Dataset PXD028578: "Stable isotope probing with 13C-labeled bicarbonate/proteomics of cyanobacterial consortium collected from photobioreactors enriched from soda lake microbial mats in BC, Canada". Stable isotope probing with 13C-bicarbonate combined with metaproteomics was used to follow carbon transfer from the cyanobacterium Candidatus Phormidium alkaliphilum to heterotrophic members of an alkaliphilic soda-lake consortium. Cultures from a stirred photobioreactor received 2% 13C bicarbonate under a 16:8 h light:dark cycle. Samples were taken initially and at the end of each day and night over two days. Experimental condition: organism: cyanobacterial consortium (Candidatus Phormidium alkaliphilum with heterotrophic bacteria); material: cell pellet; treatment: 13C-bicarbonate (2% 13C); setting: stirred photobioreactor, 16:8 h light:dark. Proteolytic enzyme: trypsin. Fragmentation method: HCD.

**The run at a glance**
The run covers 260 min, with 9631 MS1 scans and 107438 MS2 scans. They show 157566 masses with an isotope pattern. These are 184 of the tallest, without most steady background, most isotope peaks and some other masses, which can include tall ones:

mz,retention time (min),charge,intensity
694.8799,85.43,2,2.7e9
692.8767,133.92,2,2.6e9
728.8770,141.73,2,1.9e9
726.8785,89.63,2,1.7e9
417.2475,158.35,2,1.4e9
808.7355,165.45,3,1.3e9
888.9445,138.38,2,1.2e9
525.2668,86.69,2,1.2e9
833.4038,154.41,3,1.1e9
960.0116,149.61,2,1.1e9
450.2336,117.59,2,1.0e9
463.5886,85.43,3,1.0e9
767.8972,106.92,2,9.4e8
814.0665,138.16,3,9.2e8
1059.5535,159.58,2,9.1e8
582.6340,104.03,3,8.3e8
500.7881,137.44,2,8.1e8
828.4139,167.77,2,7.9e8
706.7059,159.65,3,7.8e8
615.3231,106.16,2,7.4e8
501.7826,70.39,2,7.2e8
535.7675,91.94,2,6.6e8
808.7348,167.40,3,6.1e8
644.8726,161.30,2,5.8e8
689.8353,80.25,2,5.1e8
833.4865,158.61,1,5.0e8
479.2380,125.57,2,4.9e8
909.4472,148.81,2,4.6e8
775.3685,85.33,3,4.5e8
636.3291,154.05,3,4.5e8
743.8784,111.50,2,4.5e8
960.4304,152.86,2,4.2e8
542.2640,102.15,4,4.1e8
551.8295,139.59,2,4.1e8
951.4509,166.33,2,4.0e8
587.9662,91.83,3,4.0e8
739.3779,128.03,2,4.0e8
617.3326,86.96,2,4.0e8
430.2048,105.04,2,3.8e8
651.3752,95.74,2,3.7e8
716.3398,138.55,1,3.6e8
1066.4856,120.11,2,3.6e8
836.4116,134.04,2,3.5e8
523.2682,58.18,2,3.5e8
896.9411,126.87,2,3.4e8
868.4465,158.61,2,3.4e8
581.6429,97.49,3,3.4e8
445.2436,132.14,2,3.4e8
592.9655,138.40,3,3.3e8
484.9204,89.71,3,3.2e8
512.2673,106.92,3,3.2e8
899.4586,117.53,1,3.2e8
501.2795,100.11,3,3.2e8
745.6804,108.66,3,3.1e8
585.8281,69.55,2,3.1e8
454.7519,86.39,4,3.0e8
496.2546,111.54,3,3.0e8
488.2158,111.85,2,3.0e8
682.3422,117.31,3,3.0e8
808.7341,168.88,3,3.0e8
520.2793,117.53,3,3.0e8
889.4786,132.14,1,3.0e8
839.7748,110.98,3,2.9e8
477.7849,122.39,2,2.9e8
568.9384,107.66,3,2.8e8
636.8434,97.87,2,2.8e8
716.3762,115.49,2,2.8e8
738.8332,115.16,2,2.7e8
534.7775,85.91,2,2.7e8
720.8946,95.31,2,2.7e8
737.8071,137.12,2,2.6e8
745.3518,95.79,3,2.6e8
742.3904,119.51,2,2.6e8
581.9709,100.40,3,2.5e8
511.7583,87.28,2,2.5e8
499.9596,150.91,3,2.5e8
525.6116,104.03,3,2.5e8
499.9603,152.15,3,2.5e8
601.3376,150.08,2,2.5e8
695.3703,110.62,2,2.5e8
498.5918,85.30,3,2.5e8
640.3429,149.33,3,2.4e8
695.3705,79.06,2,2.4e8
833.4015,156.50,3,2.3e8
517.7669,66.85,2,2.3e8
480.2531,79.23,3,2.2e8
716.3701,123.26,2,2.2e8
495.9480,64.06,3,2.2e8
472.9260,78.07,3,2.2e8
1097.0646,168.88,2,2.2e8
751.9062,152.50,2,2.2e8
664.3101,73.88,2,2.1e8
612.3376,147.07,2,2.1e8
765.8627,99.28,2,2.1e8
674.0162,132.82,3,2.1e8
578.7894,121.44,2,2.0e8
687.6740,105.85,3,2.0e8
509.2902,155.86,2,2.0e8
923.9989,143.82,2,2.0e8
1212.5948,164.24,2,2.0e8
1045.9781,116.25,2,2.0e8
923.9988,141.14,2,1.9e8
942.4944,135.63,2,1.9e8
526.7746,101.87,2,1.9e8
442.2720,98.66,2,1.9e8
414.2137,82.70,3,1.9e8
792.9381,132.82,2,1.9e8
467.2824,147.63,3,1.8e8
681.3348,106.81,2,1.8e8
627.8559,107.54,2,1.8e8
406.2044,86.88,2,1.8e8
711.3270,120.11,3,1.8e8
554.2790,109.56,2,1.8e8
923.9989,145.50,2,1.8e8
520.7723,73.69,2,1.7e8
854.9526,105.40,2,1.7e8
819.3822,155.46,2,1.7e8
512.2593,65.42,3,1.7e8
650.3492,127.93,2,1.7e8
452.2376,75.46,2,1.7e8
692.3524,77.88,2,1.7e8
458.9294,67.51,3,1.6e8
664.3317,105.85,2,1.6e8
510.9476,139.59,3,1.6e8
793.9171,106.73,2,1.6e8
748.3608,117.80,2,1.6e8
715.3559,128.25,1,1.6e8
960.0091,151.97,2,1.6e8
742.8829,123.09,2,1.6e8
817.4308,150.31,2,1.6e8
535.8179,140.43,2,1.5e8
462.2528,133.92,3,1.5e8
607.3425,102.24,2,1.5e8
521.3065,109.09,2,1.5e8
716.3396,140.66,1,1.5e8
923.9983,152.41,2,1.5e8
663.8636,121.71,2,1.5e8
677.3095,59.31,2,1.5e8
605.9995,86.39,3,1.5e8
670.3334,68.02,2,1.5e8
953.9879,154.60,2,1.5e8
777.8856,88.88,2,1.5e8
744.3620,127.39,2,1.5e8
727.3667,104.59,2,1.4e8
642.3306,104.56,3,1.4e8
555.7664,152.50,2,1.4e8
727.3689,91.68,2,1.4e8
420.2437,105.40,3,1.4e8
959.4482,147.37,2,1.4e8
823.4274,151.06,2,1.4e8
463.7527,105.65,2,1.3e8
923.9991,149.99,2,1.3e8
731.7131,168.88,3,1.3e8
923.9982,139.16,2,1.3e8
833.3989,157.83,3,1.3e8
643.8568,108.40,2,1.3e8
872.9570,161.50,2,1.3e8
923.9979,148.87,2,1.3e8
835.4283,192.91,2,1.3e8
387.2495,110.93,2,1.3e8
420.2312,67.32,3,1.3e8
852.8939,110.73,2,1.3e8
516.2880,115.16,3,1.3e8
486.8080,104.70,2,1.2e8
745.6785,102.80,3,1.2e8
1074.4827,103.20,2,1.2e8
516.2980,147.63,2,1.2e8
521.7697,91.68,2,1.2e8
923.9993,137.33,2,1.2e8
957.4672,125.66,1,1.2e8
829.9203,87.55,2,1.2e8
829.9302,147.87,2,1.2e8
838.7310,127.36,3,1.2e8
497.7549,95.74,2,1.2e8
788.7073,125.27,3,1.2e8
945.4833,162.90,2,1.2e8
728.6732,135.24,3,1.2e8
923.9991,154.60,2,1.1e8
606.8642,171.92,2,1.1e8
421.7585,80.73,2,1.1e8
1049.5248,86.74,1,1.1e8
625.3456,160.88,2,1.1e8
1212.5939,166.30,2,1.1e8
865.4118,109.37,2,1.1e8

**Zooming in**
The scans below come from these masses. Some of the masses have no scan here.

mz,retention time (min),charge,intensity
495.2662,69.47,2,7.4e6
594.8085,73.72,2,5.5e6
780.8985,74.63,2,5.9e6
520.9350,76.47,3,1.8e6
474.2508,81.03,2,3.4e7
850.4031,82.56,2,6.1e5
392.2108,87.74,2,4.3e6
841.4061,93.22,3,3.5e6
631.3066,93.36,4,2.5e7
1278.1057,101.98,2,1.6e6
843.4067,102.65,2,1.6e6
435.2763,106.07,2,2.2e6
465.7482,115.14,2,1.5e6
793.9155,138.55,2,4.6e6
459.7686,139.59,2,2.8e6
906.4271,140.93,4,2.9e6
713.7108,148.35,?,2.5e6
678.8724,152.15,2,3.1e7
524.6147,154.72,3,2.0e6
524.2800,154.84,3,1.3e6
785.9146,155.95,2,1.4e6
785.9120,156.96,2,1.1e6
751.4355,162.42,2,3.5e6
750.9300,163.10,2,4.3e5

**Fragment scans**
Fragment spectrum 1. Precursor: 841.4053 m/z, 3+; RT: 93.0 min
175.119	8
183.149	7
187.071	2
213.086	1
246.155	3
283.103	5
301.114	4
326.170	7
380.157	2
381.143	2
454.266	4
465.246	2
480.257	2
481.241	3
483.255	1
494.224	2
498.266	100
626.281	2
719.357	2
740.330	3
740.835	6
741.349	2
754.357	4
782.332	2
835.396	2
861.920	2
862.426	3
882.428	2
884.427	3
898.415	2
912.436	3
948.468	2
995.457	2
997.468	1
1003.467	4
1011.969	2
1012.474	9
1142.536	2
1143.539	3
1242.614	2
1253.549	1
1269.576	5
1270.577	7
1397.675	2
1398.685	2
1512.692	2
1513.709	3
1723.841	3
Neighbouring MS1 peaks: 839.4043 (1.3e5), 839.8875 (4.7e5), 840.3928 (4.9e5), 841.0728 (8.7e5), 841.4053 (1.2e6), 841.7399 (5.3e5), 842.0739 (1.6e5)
Candidate: EGNPIDKPIYNHETGELDPPER at M+2 (confidence 70%) / EGNPIDKPIYN(+0.98)HETGELDPPER at M+1 (confidence 20%)
A deamidated peptide is hard to tell from a heavier isotope of the unmodified one.
Fragment ions for the first candidate:
175.119 y1
187.071 b2
213.086 int. DP
283.103 b3-H2O
301.114 b3
326.170 int. PID
380.157 b4-H2O
381.143 b4-NH3
454.266 int. PIDK
480.257 y4-H2O
481.241 y4-NH3
494.224 b5-NH3
498.266 y4
626.281 b6
754.357 b13++
835.396 y14++
912.436 y8
1003.467 b18-NH3++
1011.969 b18++
1012.474 b18++ iso1
1142.536 y10
1143.539 y10 iso1

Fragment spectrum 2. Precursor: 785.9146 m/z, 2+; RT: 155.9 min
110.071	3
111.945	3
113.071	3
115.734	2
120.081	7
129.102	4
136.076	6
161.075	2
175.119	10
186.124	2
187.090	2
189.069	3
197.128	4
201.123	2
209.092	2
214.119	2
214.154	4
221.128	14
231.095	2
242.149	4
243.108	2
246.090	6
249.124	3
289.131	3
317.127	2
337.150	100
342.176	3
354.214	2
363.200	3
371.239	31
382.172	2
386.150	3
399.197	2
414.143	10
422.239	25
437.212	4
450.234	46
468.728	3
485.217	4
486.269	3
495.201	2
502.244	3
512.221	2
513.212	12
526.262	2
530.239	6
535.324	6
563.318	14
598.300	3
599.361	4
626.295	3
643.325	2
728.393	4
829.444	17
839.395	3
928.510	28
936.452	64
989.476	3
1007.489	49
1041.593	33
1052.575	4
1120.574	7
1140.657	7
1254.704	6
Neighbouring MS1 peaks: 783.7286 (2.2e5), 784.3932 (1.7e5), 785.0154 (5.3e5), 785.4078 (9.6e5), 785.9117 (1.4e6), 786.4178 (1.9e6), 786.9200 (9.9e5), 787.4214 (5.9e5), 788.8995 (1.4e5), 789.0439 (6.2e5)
Candidate: GMGANVIVTEIDPVR (confidence 99%)
Fragment ions:
161.075 a2
175.119 y1
189.069 b2
243.108 int. GAN
246.090 b3
289.131 a4
317.127 b4
342.176 int. GANV
354.214 y3-NH3
371.239 y3
414.143 b5-NH3
486.269 y4
502.244 a6
513.212 b6-NH3
530.239 b6
626.295 b7-NH3
643.325 b7
728.393 y6
829.444 y7
928.510 y8
1041.593 y9
1140.657 y10
1254.704 y11

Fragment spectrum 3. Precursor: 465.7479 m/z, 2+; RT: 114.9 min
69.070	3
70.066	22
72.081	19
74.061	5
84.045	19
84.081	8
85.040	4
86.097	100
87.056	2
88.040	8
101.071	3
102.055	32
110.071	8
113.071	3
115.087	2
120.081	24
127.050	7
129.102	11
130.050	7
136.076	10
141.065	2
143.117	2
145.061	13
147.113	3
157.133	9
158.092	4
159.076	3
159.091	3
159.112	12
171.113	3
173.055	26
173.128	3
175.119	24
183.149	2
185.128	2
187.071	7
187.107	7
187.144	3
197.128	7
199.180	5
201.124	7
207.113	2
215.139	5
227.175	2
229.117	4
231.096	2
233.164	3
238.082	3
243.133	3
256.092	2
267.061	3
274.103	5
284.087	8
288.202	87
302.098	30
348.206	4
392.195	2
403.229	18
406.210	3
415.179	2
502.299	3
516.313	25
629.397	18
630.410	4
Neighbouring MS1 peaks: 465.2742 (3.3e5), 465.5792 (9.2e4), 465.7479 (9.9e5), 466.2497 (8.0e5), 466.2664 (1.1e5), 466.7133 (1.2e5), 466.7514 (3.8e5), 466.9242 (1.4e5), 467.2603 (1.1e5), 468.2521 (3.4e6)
Candidate: no confident match

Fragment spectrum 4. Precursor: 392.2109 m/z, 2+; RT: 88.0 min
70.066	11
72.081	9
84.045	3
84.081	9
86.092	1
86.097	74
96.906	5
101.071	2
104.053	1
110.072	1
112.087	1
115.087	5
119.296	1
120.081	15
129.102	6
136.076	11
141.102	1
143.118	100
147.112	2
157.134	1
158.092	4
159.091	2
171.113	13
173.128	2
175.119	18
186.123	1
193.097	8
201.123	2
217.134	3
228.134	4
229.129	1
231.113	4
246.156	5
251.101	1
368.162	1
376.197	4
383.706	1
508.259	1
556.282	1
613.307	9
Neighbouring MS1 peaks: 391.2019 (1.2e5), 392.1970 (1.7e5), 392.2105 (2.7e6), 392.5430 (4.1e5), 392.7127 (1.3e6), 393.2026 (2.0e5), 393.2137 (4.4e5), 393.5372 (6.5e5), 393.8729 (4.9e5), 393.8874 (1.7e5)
Candidate: GLGYFAR (confidence 95%)
Fragment ions:
86.097 imm(L/I)
112.087 imm(R-NH3)
120.081 imm(F)
136.076 imm(Y)
143.118 a2
158.092 y1-NH3
171.113 b2
175.119 y1
228.134 b3
229.129 y2-NH3
246.156 y2
368.162 int. GYF
376.197 y3-NH3
556.282 y4
613.307 y5

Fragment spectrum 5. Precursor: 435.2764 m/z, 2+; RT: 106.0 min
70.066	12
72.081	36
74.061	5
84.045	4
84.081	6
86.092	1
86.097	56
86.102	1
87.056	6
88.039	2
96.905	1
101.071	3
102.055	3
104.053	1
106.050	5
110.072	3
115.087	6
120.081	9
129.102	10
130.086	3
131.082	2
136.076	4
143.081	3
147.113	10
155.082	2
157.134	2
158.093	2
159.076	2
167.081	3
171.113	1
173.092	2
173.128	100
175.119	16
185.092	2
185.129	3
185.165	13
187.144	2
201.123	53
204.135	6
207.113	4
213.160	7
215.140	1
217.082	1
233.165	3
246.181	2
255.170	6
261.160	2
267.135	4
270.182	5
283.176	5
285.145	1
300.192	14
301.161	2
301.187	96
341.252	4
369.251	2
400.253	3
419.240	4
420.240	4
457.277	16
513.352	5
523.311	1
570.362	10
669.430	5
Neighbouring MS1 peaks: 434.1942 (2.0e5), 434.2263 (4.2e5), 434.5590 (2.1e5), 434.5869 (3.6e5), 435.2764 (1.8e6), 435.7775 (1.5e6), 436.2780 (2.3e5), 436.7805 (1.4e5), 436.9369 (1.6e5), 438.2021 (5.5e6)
Candidate: SLVLGVPGK (confidence 99%)
Fragment ions:
70.066 imm(P)
72.081 imm(V)
84.081 imm(K-NH3)
86.097 imm(L/I)
129.102 y1-H2O
130.086 y1-NH3
147.113 y1
155.082 int. PG
171.113 int. LG
173.128 a2
185.165 int. LV-CO
201.123 b2
204.135 y2
213.160 int. LV
270.182 int. VLG
283.176 y3-H2O
300.192 b3
301.187 y3
369.251 int. VLGV
400.253 y4
457.277 y5
570.362 y6
669.430 y7

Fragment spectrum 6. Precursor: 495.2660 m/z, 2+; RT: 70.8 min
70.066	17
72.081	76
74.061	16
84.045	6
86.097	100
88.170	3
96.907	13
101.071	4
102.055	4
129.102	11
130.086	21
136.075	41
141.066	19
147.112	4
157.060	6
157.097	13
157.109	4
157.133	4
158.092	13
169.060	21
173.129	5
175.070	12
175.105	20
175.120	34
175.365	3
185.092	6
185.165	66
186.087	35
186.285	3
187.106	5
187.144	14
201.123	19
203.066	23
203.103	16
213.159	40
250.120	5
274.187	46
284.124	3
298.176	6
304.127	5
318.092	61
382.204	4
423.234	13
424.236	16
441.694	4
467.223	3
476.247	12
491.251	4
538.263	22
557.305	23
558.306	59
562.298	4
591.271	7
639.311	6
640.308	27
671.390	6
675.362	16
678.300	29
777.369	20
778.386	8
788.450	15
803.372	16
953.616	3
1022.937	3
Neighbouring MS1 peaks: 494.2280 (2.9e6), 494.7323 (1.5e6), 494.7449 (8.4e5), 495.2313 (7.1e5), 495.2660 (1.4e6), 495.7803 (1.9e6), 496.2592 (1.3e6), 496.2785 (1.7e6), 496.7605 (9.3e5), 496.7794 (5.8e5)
Candidate: VLVSDSVDR (confidence 80%) / none of these (confidence 20%)
Fragment ions:
72.081 imm(V)
86.097 imm(L/I)
157.109 y1-H2O
158.092 y1-NH3
175.120 y1
185.165 a2
213.159 b2
476.247 y4
591.271 y5
678.300 y6
777.369 y7

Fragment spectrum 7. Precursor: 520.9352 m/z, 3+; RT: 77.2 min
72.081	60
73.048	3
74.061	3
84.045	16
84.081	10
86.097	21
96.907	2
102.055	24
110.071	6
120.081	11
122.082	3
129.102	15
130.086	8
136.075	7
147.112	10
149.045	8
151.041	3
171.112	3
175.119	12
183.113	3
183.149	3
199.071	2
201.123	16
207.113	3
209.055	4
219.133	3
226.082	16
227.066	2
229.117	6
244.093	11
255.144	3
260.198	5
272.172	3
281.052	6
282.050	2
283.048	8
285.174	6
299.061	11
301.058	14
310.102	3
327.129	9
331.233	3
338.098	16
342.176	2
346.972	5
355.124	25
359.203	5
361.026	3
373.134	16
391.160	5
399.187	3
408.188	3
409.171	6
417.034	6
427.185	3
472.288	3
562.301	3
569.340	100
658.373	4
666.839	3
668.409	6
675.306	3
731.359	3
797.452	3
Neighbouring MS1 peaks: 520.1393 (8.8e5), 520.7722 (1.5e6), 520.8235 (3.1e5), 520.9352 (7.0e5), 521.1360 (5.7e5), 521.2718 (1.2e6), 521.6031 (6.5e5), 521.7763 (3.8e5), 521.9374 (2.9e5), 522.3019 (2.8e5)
Candidate: VEERPYEPTEALK (confidence 99%)
Fragment ions:
72.081 imm(V)
74.061 y1++
84.045 imm(E-H2O)
84.081 imm(K-NH3)
86.097 imm(L/I)
102.055 imm(E)
129.102 y1-H2O
130.086 y1-NH3
136.075 imm(Y)
147.112 y1
201.123 a2
229.117 b2
260.198 y2
331.233 y3
399.187 int. PTEA
658.373 y6
666.839 y11++
731.359 y12++

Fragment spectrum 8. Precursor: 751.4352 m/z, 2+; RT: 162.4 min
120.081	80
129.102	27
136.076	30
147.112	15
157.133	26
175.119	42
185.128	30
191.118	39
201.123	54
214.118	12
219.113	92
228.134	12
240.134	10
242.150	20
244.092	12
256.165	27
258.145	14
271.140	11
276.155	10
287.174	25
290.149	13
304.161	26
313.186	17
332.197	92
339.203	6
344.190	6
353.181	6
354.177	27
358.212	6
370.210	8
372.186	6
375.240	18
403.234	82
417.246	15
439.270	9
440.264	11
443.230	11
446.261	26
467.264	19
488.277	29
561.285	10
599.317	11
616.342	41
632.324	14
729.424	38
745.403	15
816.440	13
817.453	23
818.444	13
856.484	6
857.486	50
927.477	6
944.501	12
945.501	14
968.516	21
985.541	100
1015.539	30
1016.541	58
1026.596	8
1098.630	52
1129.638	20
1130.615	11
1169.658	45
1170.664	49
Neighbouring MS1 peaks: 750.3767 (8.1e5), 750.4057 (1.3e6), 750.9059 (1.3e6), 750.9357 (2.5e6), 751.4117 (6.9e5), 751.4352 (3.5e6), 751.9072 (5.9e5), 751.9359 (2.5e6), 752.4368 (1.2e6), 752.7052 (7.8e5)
Candidate: FAIAIQQIQAIER at M+1 (confidence 99%)
Fragment ions:
120.081 imm(F)
157.133 int. AI-CO
175.119 y1
185.128 int. AI
191.118 a2
219.113 b2
242.150 int. IQ
256.165 int. AIA
304.161 y2
313.186 int. AIQ
332.197 b3
370.210 int. IQQ
375.240 a4
403.234 b4
417.246 y3
599.317 y5-NH3
616.342 y5
729.424 y6
857.486 y7
968.516 y8-NH3
985.541 y8
1098.630 y9
1169.658 y10
1170.664 y10 iso1

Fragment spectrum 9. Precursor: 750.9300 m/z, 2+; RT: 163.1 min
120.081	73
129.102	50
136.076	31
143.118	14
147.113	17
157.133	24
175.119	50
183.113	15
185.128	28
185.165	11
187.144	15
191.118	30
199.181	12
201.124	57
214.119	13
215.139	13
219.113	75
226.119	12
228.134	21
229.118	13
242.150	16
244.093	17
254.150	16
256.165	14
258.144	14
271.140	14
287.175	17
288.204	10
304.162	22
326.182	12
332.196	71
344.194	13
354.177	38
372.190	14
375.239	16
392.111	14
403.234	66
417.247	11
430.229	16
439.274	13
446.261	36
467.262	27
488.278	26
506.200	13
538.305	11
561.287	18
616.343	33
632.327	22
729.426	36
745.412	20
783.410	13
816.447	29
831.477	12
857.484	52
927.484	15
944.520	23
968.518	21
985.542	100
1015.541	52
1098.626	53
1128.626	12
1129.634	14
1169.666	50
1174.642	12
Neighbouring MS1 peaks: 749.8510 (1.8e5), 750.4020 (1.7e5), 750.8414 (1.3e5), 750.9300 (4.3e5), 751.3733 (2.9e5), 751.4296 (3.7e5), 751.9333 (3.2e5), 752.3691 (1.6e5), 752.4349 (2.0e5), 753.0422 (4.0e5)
Candidate: FAIAIQQIQAIER (confidence 99%)
Fragment ions:
120.081 imm(F)
157.133 int. AI-CO
175.119 y1
185.128 int. AI
191.118 a2
219.113 b2
242.150 int. IQ
256.165 int. AIA
304.162 y2
332.196 b3
375.239 a4
403.234 b4
417.247 y3
488.278 y4
616.343 y5
729.426 y6
857.484 y7
968.518 y8-NH3
985.542 y8
1098.626 y9
1169.666 y10

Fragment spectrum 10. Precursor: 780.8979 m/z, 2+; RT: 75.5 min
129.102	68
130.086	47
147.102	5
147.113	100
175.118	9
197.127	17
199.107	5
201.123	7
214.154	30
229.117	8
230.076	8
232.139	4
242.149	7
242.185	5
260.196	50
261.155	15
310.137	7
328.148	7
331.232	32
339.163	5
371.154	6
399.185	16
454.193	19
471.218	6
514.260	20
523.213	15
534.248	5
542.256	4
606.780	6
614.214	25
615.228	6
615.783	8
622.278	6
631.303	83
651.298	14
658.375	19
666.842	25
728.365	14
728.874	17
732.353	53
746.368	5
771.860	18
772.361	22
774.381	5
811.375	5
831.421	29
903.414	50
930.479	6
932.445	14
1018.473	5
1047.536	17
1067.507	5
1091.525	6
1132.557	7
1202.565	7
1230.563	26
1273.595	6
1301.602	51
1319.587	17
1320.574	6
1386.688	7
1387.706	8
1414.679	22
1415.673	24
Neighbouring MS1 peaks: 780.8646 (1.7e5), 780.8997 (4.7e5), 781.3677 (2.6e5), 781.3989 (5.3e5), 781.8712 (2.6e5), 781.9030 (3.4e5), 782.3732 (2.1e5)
The same neutral mass as scan 7, at another charge, but 2 min earlier. The peaks in common include that scan's b2, y1, y2, y3, y6 and y11++.
Candidate: VEERPYEPTEALK (confidence 99%)
Fragment ions:
129.102 y1-H2O
130.086 y1-NH3
147.113 y1
199.107 int. PT
201.123 a2
229.117 b2
242.185 y2-H2O
260.196 y2
310.137 int. EPT-H2O
328.148 int. EPT
331.232 y3
399.185 int. PTEA
514.260 b4
542.256 b9-H2O++
606.780 b10-H2O++
615.783 b10++
651.298 b11++
658.375 y6
666.842 y11++
774.381 b6
903.414 b7
1047.536 y9
1202.565 a10
1230.563 b10
1273.595 a11
1301.602 b11
1386.688 a12
1414.679 b12
1415.673 b12 iso1

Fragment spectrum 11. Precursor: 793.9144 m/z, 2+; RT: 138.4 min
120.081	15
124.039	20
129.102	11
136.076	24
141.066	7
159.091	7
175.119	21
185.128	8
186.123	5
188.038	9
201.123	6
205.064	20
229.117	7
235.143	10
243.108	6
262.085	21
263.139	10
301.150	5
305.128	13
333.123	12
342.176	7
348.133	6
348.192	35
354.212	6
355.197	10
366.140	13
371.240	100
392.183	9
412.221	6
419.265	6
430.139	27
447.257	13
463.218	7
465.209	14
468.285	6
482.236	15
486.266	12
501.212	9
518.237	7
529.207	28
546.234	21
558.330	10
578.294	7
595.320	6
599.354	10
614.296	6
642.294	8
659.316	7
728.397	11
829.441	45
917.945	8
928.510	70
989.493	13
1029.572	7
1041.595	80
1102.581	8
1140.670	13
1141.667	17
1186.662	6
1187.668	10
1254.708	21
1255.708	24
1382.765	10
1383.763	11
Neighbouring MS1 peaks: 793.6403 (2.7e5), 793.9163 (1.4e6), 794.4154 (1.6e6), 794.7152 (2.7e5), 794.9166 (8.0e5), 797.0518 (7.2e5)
Compared with scan 2, this peptide measures about 16.00 Da heavier. Shared peaks include that scan's y3, y4, y6, y7, y8, y9, y10 and y11. Moved by the same mass: that scan's b2 to 205.064, b3 to 262.085, b4 to 333.123, b6 to 546.234, b7 to 659.316.
Candidate: GM(+15.99)GANVIVTEIDPVR (confidence 99%)
Fragment ions:
141.066 b2-CH4SO
175.119 y1
201.123 int. VT
205.064 b2
229.117 int. ID
243.108 int. GAN
262.085 b3
305.128 a4
333.123 b4
342.176 int. GANV
354.212 y3-NH3
371.240 y3
430.139 b5-NH3
482.236 b6-CH4SO
486.266 y4
518.237 a6
529.207 b6-NH3
546.234 b6
595.320 b7-CH4SO
599.354 y5
642.294 b7-NH3
659.316 b7
728.397 y6
829.441 y7
928.510 y8
1041.595 y9
1140.670 y10
1141.667 y10 iso1
1254.708 y11
1255.708 y11 iso1
1382.765 y13
1383.763 y13 iso1

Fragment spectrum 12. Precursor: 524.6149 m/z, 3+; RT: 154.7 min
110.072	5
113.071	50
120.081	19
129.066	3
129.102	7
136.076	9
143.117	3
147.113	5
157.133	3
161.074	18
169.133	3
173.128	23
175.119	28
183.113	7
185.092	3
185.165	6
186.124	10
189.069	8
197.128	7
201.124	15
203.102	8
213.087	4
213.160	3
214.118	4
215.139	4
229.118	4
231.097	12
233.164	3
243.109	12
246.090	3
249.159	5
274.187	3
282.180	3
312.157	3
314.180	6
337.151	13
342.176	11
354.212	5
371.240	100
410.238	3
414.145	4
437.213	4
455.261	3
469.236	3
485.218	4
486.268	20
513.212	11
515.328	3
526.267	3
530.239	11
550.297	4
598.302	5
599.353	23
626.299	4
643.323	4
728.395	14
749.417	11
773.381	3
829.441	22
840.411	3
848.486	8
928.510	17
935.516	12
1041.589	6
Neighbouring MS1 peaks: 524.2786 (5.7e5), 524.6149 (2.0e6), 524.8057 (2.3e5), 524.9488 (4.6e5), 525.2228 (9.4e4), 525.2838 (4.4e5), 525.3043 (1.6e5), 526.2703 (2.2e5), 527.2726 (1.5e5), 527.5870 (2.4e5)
Candidate: GMGANVIVTEIDPVR at M+1 (confidence 99%)
Fragment ions:
129.066 int. GA
161.074 a2
169.133 int. PV-CO
173.128 int. VT-CO
175.119 y1
183.113 int. VT-H2O
185.092 int. DP-CO
185.165 int. VI-CO
186.124 y3++
189.069 b2
197.128 int. PV
201.124 int. VT
203.102 int. TE-CO
213.087 int. DP
213.160 int. VI
214.118 int. NV
229.118 int. ID
231.097 int. TE
243.109 int. GAN
246.090 b3
274.187 y2
312.157 int. DPV
342.176 int. GANV
354.212 y3-NH3
371.240 y3
414.145 b5-NH3
469.236 y4-NH3
486.268 y4
513.212 b6-NH3
530.239 b6
599.353 y5
626.299 b7-NH3
643.323 b7
728.395 y6
829.441 y7
928.510 y8
1041.589 y9

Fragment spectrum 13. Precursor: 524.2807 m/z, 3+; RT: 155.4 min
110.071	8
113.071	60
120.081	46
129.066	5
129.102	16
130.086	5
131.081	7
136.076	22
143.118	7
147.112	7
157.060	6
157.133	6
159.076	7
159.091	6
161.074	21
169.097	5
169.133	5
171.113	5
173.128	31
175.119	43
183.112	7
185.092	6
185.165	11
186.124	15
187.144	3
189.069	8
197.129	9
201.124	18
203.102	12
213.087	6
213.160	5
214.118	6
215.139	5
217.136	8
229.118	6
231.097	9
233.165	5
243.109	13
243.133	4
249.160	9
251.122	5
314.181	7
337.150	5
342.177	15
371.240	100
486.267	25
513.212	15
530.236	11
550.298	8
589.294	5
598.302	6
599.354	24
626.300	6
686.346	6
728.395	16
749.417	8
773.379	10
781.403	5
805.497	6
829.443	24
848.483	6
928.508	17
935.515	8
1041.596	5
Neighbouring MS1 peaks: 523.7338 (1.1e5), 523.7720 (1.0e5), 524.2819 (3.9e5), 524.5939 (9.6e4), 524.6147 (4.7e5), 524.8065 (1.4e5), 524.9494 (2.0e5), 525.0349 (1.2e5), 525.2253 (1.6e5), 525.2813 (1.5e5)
The same neutral mass as scan 2, in a different charge state. The peaks in common include scan 2's b6, y1, y3, y4, y6, y7, y8 and y9.
Candidate: GMGANVIVTEIDPVR (confidence 99%)
Fragment ions:
161.074 a2
175.119 y1
186.124 y3++
189.069 b2
243.109 int. GAN
342.177 int. GANV
371.240 y3
486.267 y4
513.212 b6-NH3
530.236 b6
599.354 y5
626.300 b7-NH3
728.395 y6
829.443 y7
928.508 y8
1041.596 y9

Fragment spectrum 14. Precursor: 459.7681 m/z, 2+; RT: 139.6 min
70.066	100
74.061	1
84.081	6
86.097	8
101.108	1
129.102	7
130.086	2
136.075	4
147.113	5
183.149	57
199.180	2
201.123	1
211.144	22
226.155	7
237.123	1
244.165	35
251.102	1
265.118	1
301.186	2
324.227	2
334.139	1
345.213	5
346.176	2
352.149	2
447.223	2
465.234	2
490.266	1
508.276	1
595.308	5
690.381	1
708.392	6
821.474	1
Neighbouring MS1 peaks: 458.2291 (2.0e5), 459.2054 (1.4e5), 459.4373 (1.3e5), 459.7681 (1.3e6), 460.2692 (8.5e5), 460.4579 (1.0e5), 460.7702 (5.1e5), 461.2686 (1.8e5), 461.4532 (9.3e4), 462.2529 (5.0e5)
Candidate: PLLSYTPK (confidence 99%)
Fragment ions:
70.066 imm(P)
74.061 imm(T)
84.081 imm(K-NH3)
86.097 imm(L/I)
101.108 imm(K)
129.102 y1-H2O
130.086 y1-NH3
136.075 imm(Y)
147.113 y1
183.149 a2
201.123 int. LS
211.144 b2
226.155 y2-H2O
237.123 int. YT-CO
244.165 y2
251.102 int. SY
265.118 int. YT
324.227 b3
334.139 int. SYT-H2O
345.213 y3
352.149 int. SYT
465.234 int. LSYT
490.266 y4-H2O
508.276 y4
595.308 y5
690.381 y6-H2O
708.392 y6
821.474 y7

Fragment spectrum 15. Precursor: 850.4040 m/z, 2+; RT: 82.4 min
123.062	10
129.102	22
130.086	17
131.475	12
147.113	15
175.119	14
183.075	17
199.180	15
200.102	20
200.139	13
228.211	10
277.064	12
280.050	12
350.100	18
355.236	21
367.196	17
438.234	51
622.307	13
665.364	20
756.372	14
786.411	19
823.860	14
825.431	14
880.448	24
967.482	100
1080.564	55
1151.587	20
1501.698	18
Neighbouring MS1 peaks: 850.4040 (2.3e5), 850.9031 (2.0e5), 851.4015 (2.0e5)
Candidate: AQSM(+15.99)DALSSQAGVAGYK (confidence 99%)
Fragment ions:
129.102 y1-H2O
130.086 y1-NH3
147.113 y1
183.075 b2-NH3
200.102 b2
350.100 int. SM(+15.99)D
367.196 y3
438.234 y4
665.364 y7
880.448 y9
967.482 y10
1080.564 y11
1151.587 y12

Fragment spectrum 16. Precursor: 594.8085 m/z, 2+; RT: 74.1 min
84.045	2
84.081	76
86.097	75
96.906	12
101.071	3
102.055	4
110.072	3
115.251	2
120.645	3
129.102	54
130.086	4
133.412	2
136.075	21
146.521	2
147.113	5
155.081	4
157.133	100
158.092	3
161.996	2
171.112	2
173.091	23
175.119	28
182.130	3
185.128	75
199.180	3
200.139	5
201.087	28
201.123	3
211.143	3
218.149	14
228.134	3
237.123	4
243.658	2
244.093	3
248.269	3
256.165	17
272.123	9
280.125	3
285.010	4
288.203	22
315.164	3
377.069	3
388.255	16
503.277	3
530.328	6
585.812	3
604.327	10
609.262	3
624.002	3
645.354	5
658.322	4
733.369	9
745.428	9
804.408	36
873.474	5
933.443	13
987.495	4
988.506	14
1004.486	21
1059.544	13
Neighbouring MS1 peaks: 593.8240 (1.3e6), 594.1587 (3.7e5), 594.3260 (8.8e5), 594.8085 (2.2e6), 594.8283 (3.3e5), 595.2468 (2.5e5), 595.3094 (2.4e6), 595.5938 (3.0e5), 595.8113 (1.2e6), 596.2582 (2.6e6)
Candidate: ALAEAETDGIAK (confidence 99%)
Fragment ions:
84.045 imm(E-H2O)
84.081 imm(K-NH3)
86.097 imm(L/I)
102.055 imm(E)
129.102 y1-H2O
130.086 y1-NH3
147.113 y1
157.133 a2
171.112 int. GI
173.091 int. AE-CO
185.128 b2
200.139 y2-H2O
201.087 int. AE
201.123 y2-NH3
218.149 y2
256.165 b3
272.123 int. AEA
388.255 y4
503.277 y5
604.327 y6
733.369 y7
804.408 y8
933.443 y9
1004.486 y10

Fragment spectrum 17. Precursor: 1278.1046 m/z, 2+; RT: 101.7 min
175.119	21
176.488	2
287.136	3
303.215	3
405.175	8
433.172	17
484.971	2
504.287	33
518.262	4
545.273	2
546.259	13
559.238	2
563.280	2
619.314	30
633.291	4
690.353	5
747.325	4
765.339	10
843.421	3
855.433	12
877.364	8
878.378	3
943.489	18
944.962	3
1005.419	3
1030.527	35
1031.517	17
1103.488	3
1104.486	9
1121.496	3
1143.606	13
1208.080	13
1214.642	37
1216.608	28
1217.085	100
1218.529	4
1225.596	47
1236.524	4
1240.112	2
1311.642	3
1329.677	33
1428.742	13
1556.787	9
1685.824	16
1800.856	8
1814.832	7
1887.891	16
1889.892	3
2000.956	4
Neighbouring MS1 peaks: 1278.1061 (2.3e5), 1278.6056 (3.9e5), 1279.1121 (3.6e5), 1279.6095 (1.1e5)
Candidate: unidentified

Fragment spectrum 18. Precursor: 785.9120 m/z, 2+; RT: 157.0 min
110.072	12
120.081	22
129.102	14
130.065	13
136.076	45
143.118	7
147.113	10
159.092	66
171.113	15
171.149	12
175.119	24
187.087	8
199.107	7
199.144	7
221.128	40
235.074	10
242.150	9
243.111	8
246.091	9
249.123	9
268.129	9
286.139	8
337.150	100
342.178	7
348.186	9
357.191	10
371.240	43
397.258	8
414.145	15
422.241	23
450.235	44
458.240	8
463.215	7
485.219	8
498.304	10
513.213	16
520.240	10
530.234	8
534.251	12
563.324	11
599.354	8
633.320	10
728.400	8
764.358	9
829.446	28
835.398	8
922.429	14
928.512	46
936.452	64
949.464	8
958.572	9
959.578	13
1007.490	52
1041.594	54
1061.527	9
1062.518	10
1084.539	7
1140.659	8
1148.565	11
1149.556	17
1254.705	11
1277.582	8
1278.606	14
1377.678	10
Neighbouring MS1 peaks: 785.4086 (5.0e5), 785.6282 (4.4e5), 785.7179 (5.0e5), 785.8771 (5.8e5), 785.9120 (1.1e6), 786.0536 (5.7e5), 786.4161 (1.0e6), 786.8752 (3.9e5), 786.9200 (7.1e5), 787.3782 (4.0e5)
The same precursor as scan 2. The peaks in common include that scan's y1, y3, y6, y7, y8, y9, y10 and y11.
Candidate: GMGANVIVTEIDPVR (confidence 90%)
Fragment ions:
175.119 y1
243.111 int. GAN
246.091 b3
342.178 int. GANV
371.240 y3
414.145 b5-NH3
513.213 b6-NH3
530.234 b6
599.354 y5
728.400 y6
829.446 y7
928.512 y8
1041.594 y9
1140.659 y10
1254.705 y11

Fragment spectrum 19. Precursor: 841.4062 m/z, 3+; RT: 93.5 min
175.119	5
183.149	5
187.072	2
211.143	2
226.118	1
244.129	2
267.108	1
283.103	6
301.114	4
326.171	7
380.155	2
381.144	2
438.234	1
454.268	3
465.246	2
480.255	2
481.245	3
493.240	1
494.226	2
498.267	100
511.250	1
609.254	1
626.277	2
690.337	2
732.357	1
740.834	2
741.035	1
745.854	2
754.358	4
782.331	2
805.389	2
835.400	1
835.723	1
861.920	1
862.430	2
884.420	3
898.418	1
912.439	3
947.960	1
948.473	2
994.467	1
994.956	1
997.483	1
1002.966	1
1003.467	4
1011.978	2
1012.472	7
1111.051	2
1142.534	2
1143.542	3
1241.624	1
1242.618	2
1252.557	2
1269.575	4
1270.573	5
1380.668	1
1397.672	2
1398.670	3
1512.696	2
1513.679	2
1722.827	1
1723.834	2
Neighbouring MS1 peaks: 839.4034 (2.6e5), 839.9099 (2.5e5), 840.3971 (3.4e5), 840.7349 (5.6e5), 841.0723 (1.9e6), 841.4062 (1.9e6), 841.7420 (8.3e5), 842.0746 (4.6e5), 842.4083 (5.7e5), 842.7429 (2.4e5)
Candidate: EGNPIDKPIYNHETGELDPPER at M+2 (confidence 70%) / EGNPIDKPIYN(+0.98)HETGELDPPER at M+1 (confidence 30%)
A deamidated peptide is hard to tell from a heavier isotope of the unmodified one.
Fragment ions for the first candidate:
175.119 y1
183.149 int. PI-CO
187.072 b2
211.143 int. PI
244.129 int. DK
267.108 int. HE
283.103 b3-H2O
301.114 b3
326.171 int. PID
380.155 b4-H2O
381.144 b4-NH3
454.268 int. PIDK
480.255 y4-H2O
481.245 y4-NH3
493.240 b5-H2O
494.226 b5-NH3
498.267 y4
511.250 b5
609.254 b6-NH3
626.277 b6
745.854 b13-NH3++
835.400 y14++
912.439 y8
947.960 y16++
1002.966 b18-H2O++
1003.467 b18-NH3++
1011.978 b18++
1012.472 b18++ iso1
1142.534 y10
1143.542 y10 iso1
1241.624 b11
1242.618 b11 iso1

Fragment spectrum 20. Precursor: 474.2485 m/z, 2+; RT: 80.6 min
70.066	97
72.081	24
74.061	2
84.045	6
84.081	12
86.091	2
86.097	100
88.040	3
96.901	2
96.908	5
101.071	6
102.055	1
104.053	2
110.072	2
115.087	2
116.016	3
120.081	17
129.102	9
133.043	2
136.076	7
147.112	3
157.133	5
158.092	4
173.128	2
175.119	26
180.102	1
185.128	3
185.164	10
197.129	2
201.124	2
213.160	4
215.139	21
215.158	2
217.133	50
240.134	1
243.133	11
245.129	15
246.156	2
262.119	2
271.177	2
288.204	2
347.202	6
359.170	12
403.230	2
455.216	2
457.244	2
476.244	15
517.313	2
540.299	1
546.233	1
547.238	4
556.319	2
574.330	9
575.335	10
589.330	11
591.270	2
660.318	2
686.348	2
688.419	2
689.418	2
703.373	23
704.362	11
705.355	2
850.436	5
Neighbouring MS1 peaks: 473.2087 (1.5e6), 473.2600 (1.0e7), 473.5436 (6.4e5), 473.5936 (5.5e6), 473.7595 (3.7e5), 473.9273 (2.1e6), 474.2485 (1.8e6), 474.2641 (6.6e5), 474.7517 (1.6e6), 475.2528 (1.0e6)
Candidate: PFNIETAR (confidence 90%)
Fragment ions:
70.066 imm(P)
74.061 imm(T)
84.045 imm(E-H2O)
86.097 imm(L/I)
102.055 imm(E)
120.081 imm(F)
158.092 y1-NH3
175.119 y1
215.139 int. IE-CO
217.133 a2
243.133 int. IE
245.129 b2
246.156 y2
262.119 int. FN
347.202 y3
359.170 b3
476.244 y4
589.330 y5
686.348 y6-NH3
703.373 y6
850.436 y7

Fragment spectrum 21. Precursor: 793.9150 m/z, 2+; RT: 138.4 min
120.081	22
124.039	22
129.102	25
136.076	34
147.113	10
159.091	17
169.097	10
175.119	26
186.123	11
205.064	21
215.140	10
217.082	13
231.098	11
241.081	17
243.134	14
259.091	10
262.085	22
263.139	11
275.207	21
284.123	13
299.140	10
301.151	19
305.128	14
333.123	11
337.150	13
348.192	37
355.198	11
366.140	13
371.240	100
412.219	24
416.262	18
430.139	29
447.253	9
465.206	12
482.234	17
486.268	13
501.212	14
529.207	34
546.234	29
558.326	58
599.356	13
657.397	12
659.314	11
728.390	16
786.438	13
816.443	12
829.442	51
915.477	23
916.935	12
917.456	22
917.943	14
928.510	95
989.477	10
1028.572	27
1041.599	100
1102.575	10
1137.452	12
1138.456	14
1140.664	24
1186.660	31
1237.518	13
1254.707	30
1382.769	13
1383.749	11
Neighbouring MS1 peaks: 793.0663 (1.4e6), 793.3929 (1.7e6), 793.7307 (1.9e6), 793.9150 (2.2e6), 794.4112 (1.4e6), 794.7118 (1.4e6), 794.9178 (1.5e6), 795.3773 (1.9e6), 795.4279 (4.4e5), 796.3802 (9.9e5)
The same precursor as scan 11 and at about the same time. The peaks in common include that scan's y5, y6, y7, y8, y9, y10, y11 and y13.
Candidate: GM(+15.99)GANVIVTEIDPVR (confidence 99%)
Fragment ions:
175.119 y1
205.064 b2
215.140 int. EI-CO
231.098 int. TE
243.134 int. EI
262.085 b3
305.128 a4
333.123 b4
371.240 y3
430.139 b5-NH3
482.234 b6-CH4SO
486.268 y4
529.207 b6-NH3
546.234 b6
599.356 y5
659.314 b7
728.390 y6
829.442 y7
928.510 y8
1041.599 y9
1140.664 y10
1254.707 y11
1382.769 y13

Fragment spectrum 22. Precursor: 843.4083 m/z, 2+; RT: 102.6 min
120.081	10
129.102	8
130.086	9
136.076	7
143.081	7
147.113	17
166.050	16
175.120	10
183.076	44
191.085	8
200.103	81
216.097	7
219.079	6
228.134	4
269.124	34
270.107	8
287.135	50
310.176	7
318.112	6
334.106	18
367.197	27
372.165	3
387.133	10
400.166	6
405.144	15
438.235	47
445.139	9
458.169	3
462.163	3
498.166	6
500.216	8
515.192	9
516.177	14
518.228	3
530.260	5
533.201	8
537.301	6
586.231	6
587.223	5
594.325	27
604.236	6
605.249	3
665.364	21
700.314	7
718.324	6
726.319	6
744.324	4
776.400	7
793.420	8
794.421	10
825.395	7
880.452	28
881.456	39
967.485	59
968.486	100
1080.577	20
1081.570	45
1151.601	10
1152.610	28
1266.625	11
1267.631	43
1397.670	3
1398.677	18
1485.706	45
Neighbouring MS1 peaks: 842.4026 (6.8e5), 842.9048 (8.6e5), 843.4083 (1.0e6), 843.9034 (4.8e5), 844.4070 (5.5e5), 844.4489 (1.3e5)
Candidate: AQSMDALSSQAGVAGYK at M+2 (confidence 99%)
Fragment ions:
129.102 y1-H2O
130.086 y1-NH3
136.076 imm(Y)
147.113 y1
183.076 b2-NH3
191.085 int. SM-CO
200.103 b2
216.097 int. QS
219.079 int. SM
228.134 int. AGV
269.124 b3-H2O
270.107 b3-NH3
287.135 b3
310.176 y2
318.112 int. MDA
334.106 int. SMD
367.197 y3
400.166 b4-H2O
405.144 int. SMDA
438.235 y4
462.163 int. QSMD
515.192 b5-H2O
516.177 b5-NH3
533.201 b5
537.301 y5
586.231 b6-H2O
594.325 y6
604.236 b6
665.364 y7
776.400 y8-NH3
793.420 y8
794.421 y8 iso1
880.452 y9
881.456 y9 iso1
967.485 y10
968.486 y10 iso1
1080.577 y11
1151.601 y12
1152.610 y12 iso1
1266.625 y13
1267.631 y13 iso1
1397.670 y14
1398.677 y14 iso1

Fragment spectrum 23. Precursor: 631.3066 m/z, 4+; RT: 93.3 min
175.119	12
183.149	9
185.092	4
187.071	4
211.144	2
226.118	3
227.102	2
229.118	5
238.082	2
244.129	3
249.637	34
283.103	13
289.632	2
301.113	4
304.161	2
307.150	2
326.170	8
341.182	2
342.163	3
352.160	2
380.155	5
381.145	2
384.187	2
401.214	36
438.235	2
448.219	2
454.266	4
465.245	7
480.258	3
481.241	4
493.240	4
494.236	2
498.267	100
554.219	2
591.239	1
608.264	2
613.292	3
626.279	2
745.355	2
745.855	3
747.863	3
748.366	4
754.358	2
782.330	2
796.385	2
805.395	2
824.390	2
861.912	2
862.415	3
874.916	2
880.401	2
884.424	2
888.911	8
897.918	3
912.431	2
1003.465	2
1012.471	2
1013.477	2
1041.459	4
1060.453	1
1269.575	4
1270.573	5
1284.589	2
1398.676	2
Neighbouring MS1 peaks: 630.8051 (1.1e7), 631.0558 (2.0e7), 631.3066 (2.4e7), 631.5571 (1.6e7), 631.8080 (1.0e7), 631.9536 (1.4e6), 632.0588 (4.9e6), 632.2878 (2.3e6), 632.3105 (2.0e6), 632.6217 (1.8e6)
Candidate: EGNPIDKPIYNHETGELDPPER at M+2 (confidence 95%)
Fragment ions:
175.119 y1
183.149 int. PI-CO
187.071 b2
211.144 int. PI
227.102 int. PE
229.118 int. ID
244.129 int. DK
249.637 y4++
283.103 b3-H2O
301.113 b3
304.161 y2
307.150 y5++
326.170 int. PID
341.182 int. DKP
380.155 b4-H2O
384.187 y3-NH3
401.214 y3
454.266 int. PIDK
480.258 y4-H2O
481.241 y4-NH3
493.240 b5-H2O
498.267 y4
608.264 b6-H2O
613.292 y5
626.279 b6
745.355 b13-H2O++
745.855 b13-NH3++
824.390 b15-H2O++
874.916 y15-H2O++
888.911 b16-H2O++
897.918 b16++
1003.465 b18-NH3++

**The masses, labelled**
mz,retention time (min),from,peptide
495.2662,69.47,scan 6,VLVSDSVDR (uncertain)
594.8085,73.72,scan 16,ALAEAETDGIAK
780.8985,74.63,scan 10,VEERPYEPTEALK
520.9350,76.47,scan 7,VEERPYEPTEALK
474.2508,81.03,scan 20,PFNIETAR
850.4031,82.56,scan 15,AQSM(+15.99)DALSSQAGVAGYK
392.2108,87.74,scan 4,GLGYFAR
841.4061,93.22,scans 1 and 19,EGNPIDKPIYNHETGELDPPER at M+2 (uncertain)
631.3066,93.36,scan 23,EGNPIDKPIYNHETGELDPPER at M+2
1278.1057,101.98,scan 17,unknown
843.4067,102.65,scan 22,AQSMDALSSQAGVAGYK at M+2
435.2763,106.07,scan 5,SLVLGVPGK
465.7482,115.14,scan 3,unknown
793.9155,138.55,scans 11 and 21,GM(+15.99)GANVIVTEIDPVR
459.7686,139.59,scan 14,PLLSYTPK
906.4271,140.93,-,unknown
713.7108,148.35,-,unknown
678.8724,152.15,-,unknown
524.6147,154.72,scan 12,GMGANVIVTEIDPVR at M+1
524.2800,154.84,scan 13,GMGANVIVTEIDPVR
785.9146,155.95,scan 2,GMGANVIVTEIDPVR
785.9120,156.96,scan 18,GMGANVIVTEIDPVR
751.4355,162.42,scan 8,FAIAIQQIQAIER at M+1
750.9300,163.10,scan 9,FAIAIQQIQAIER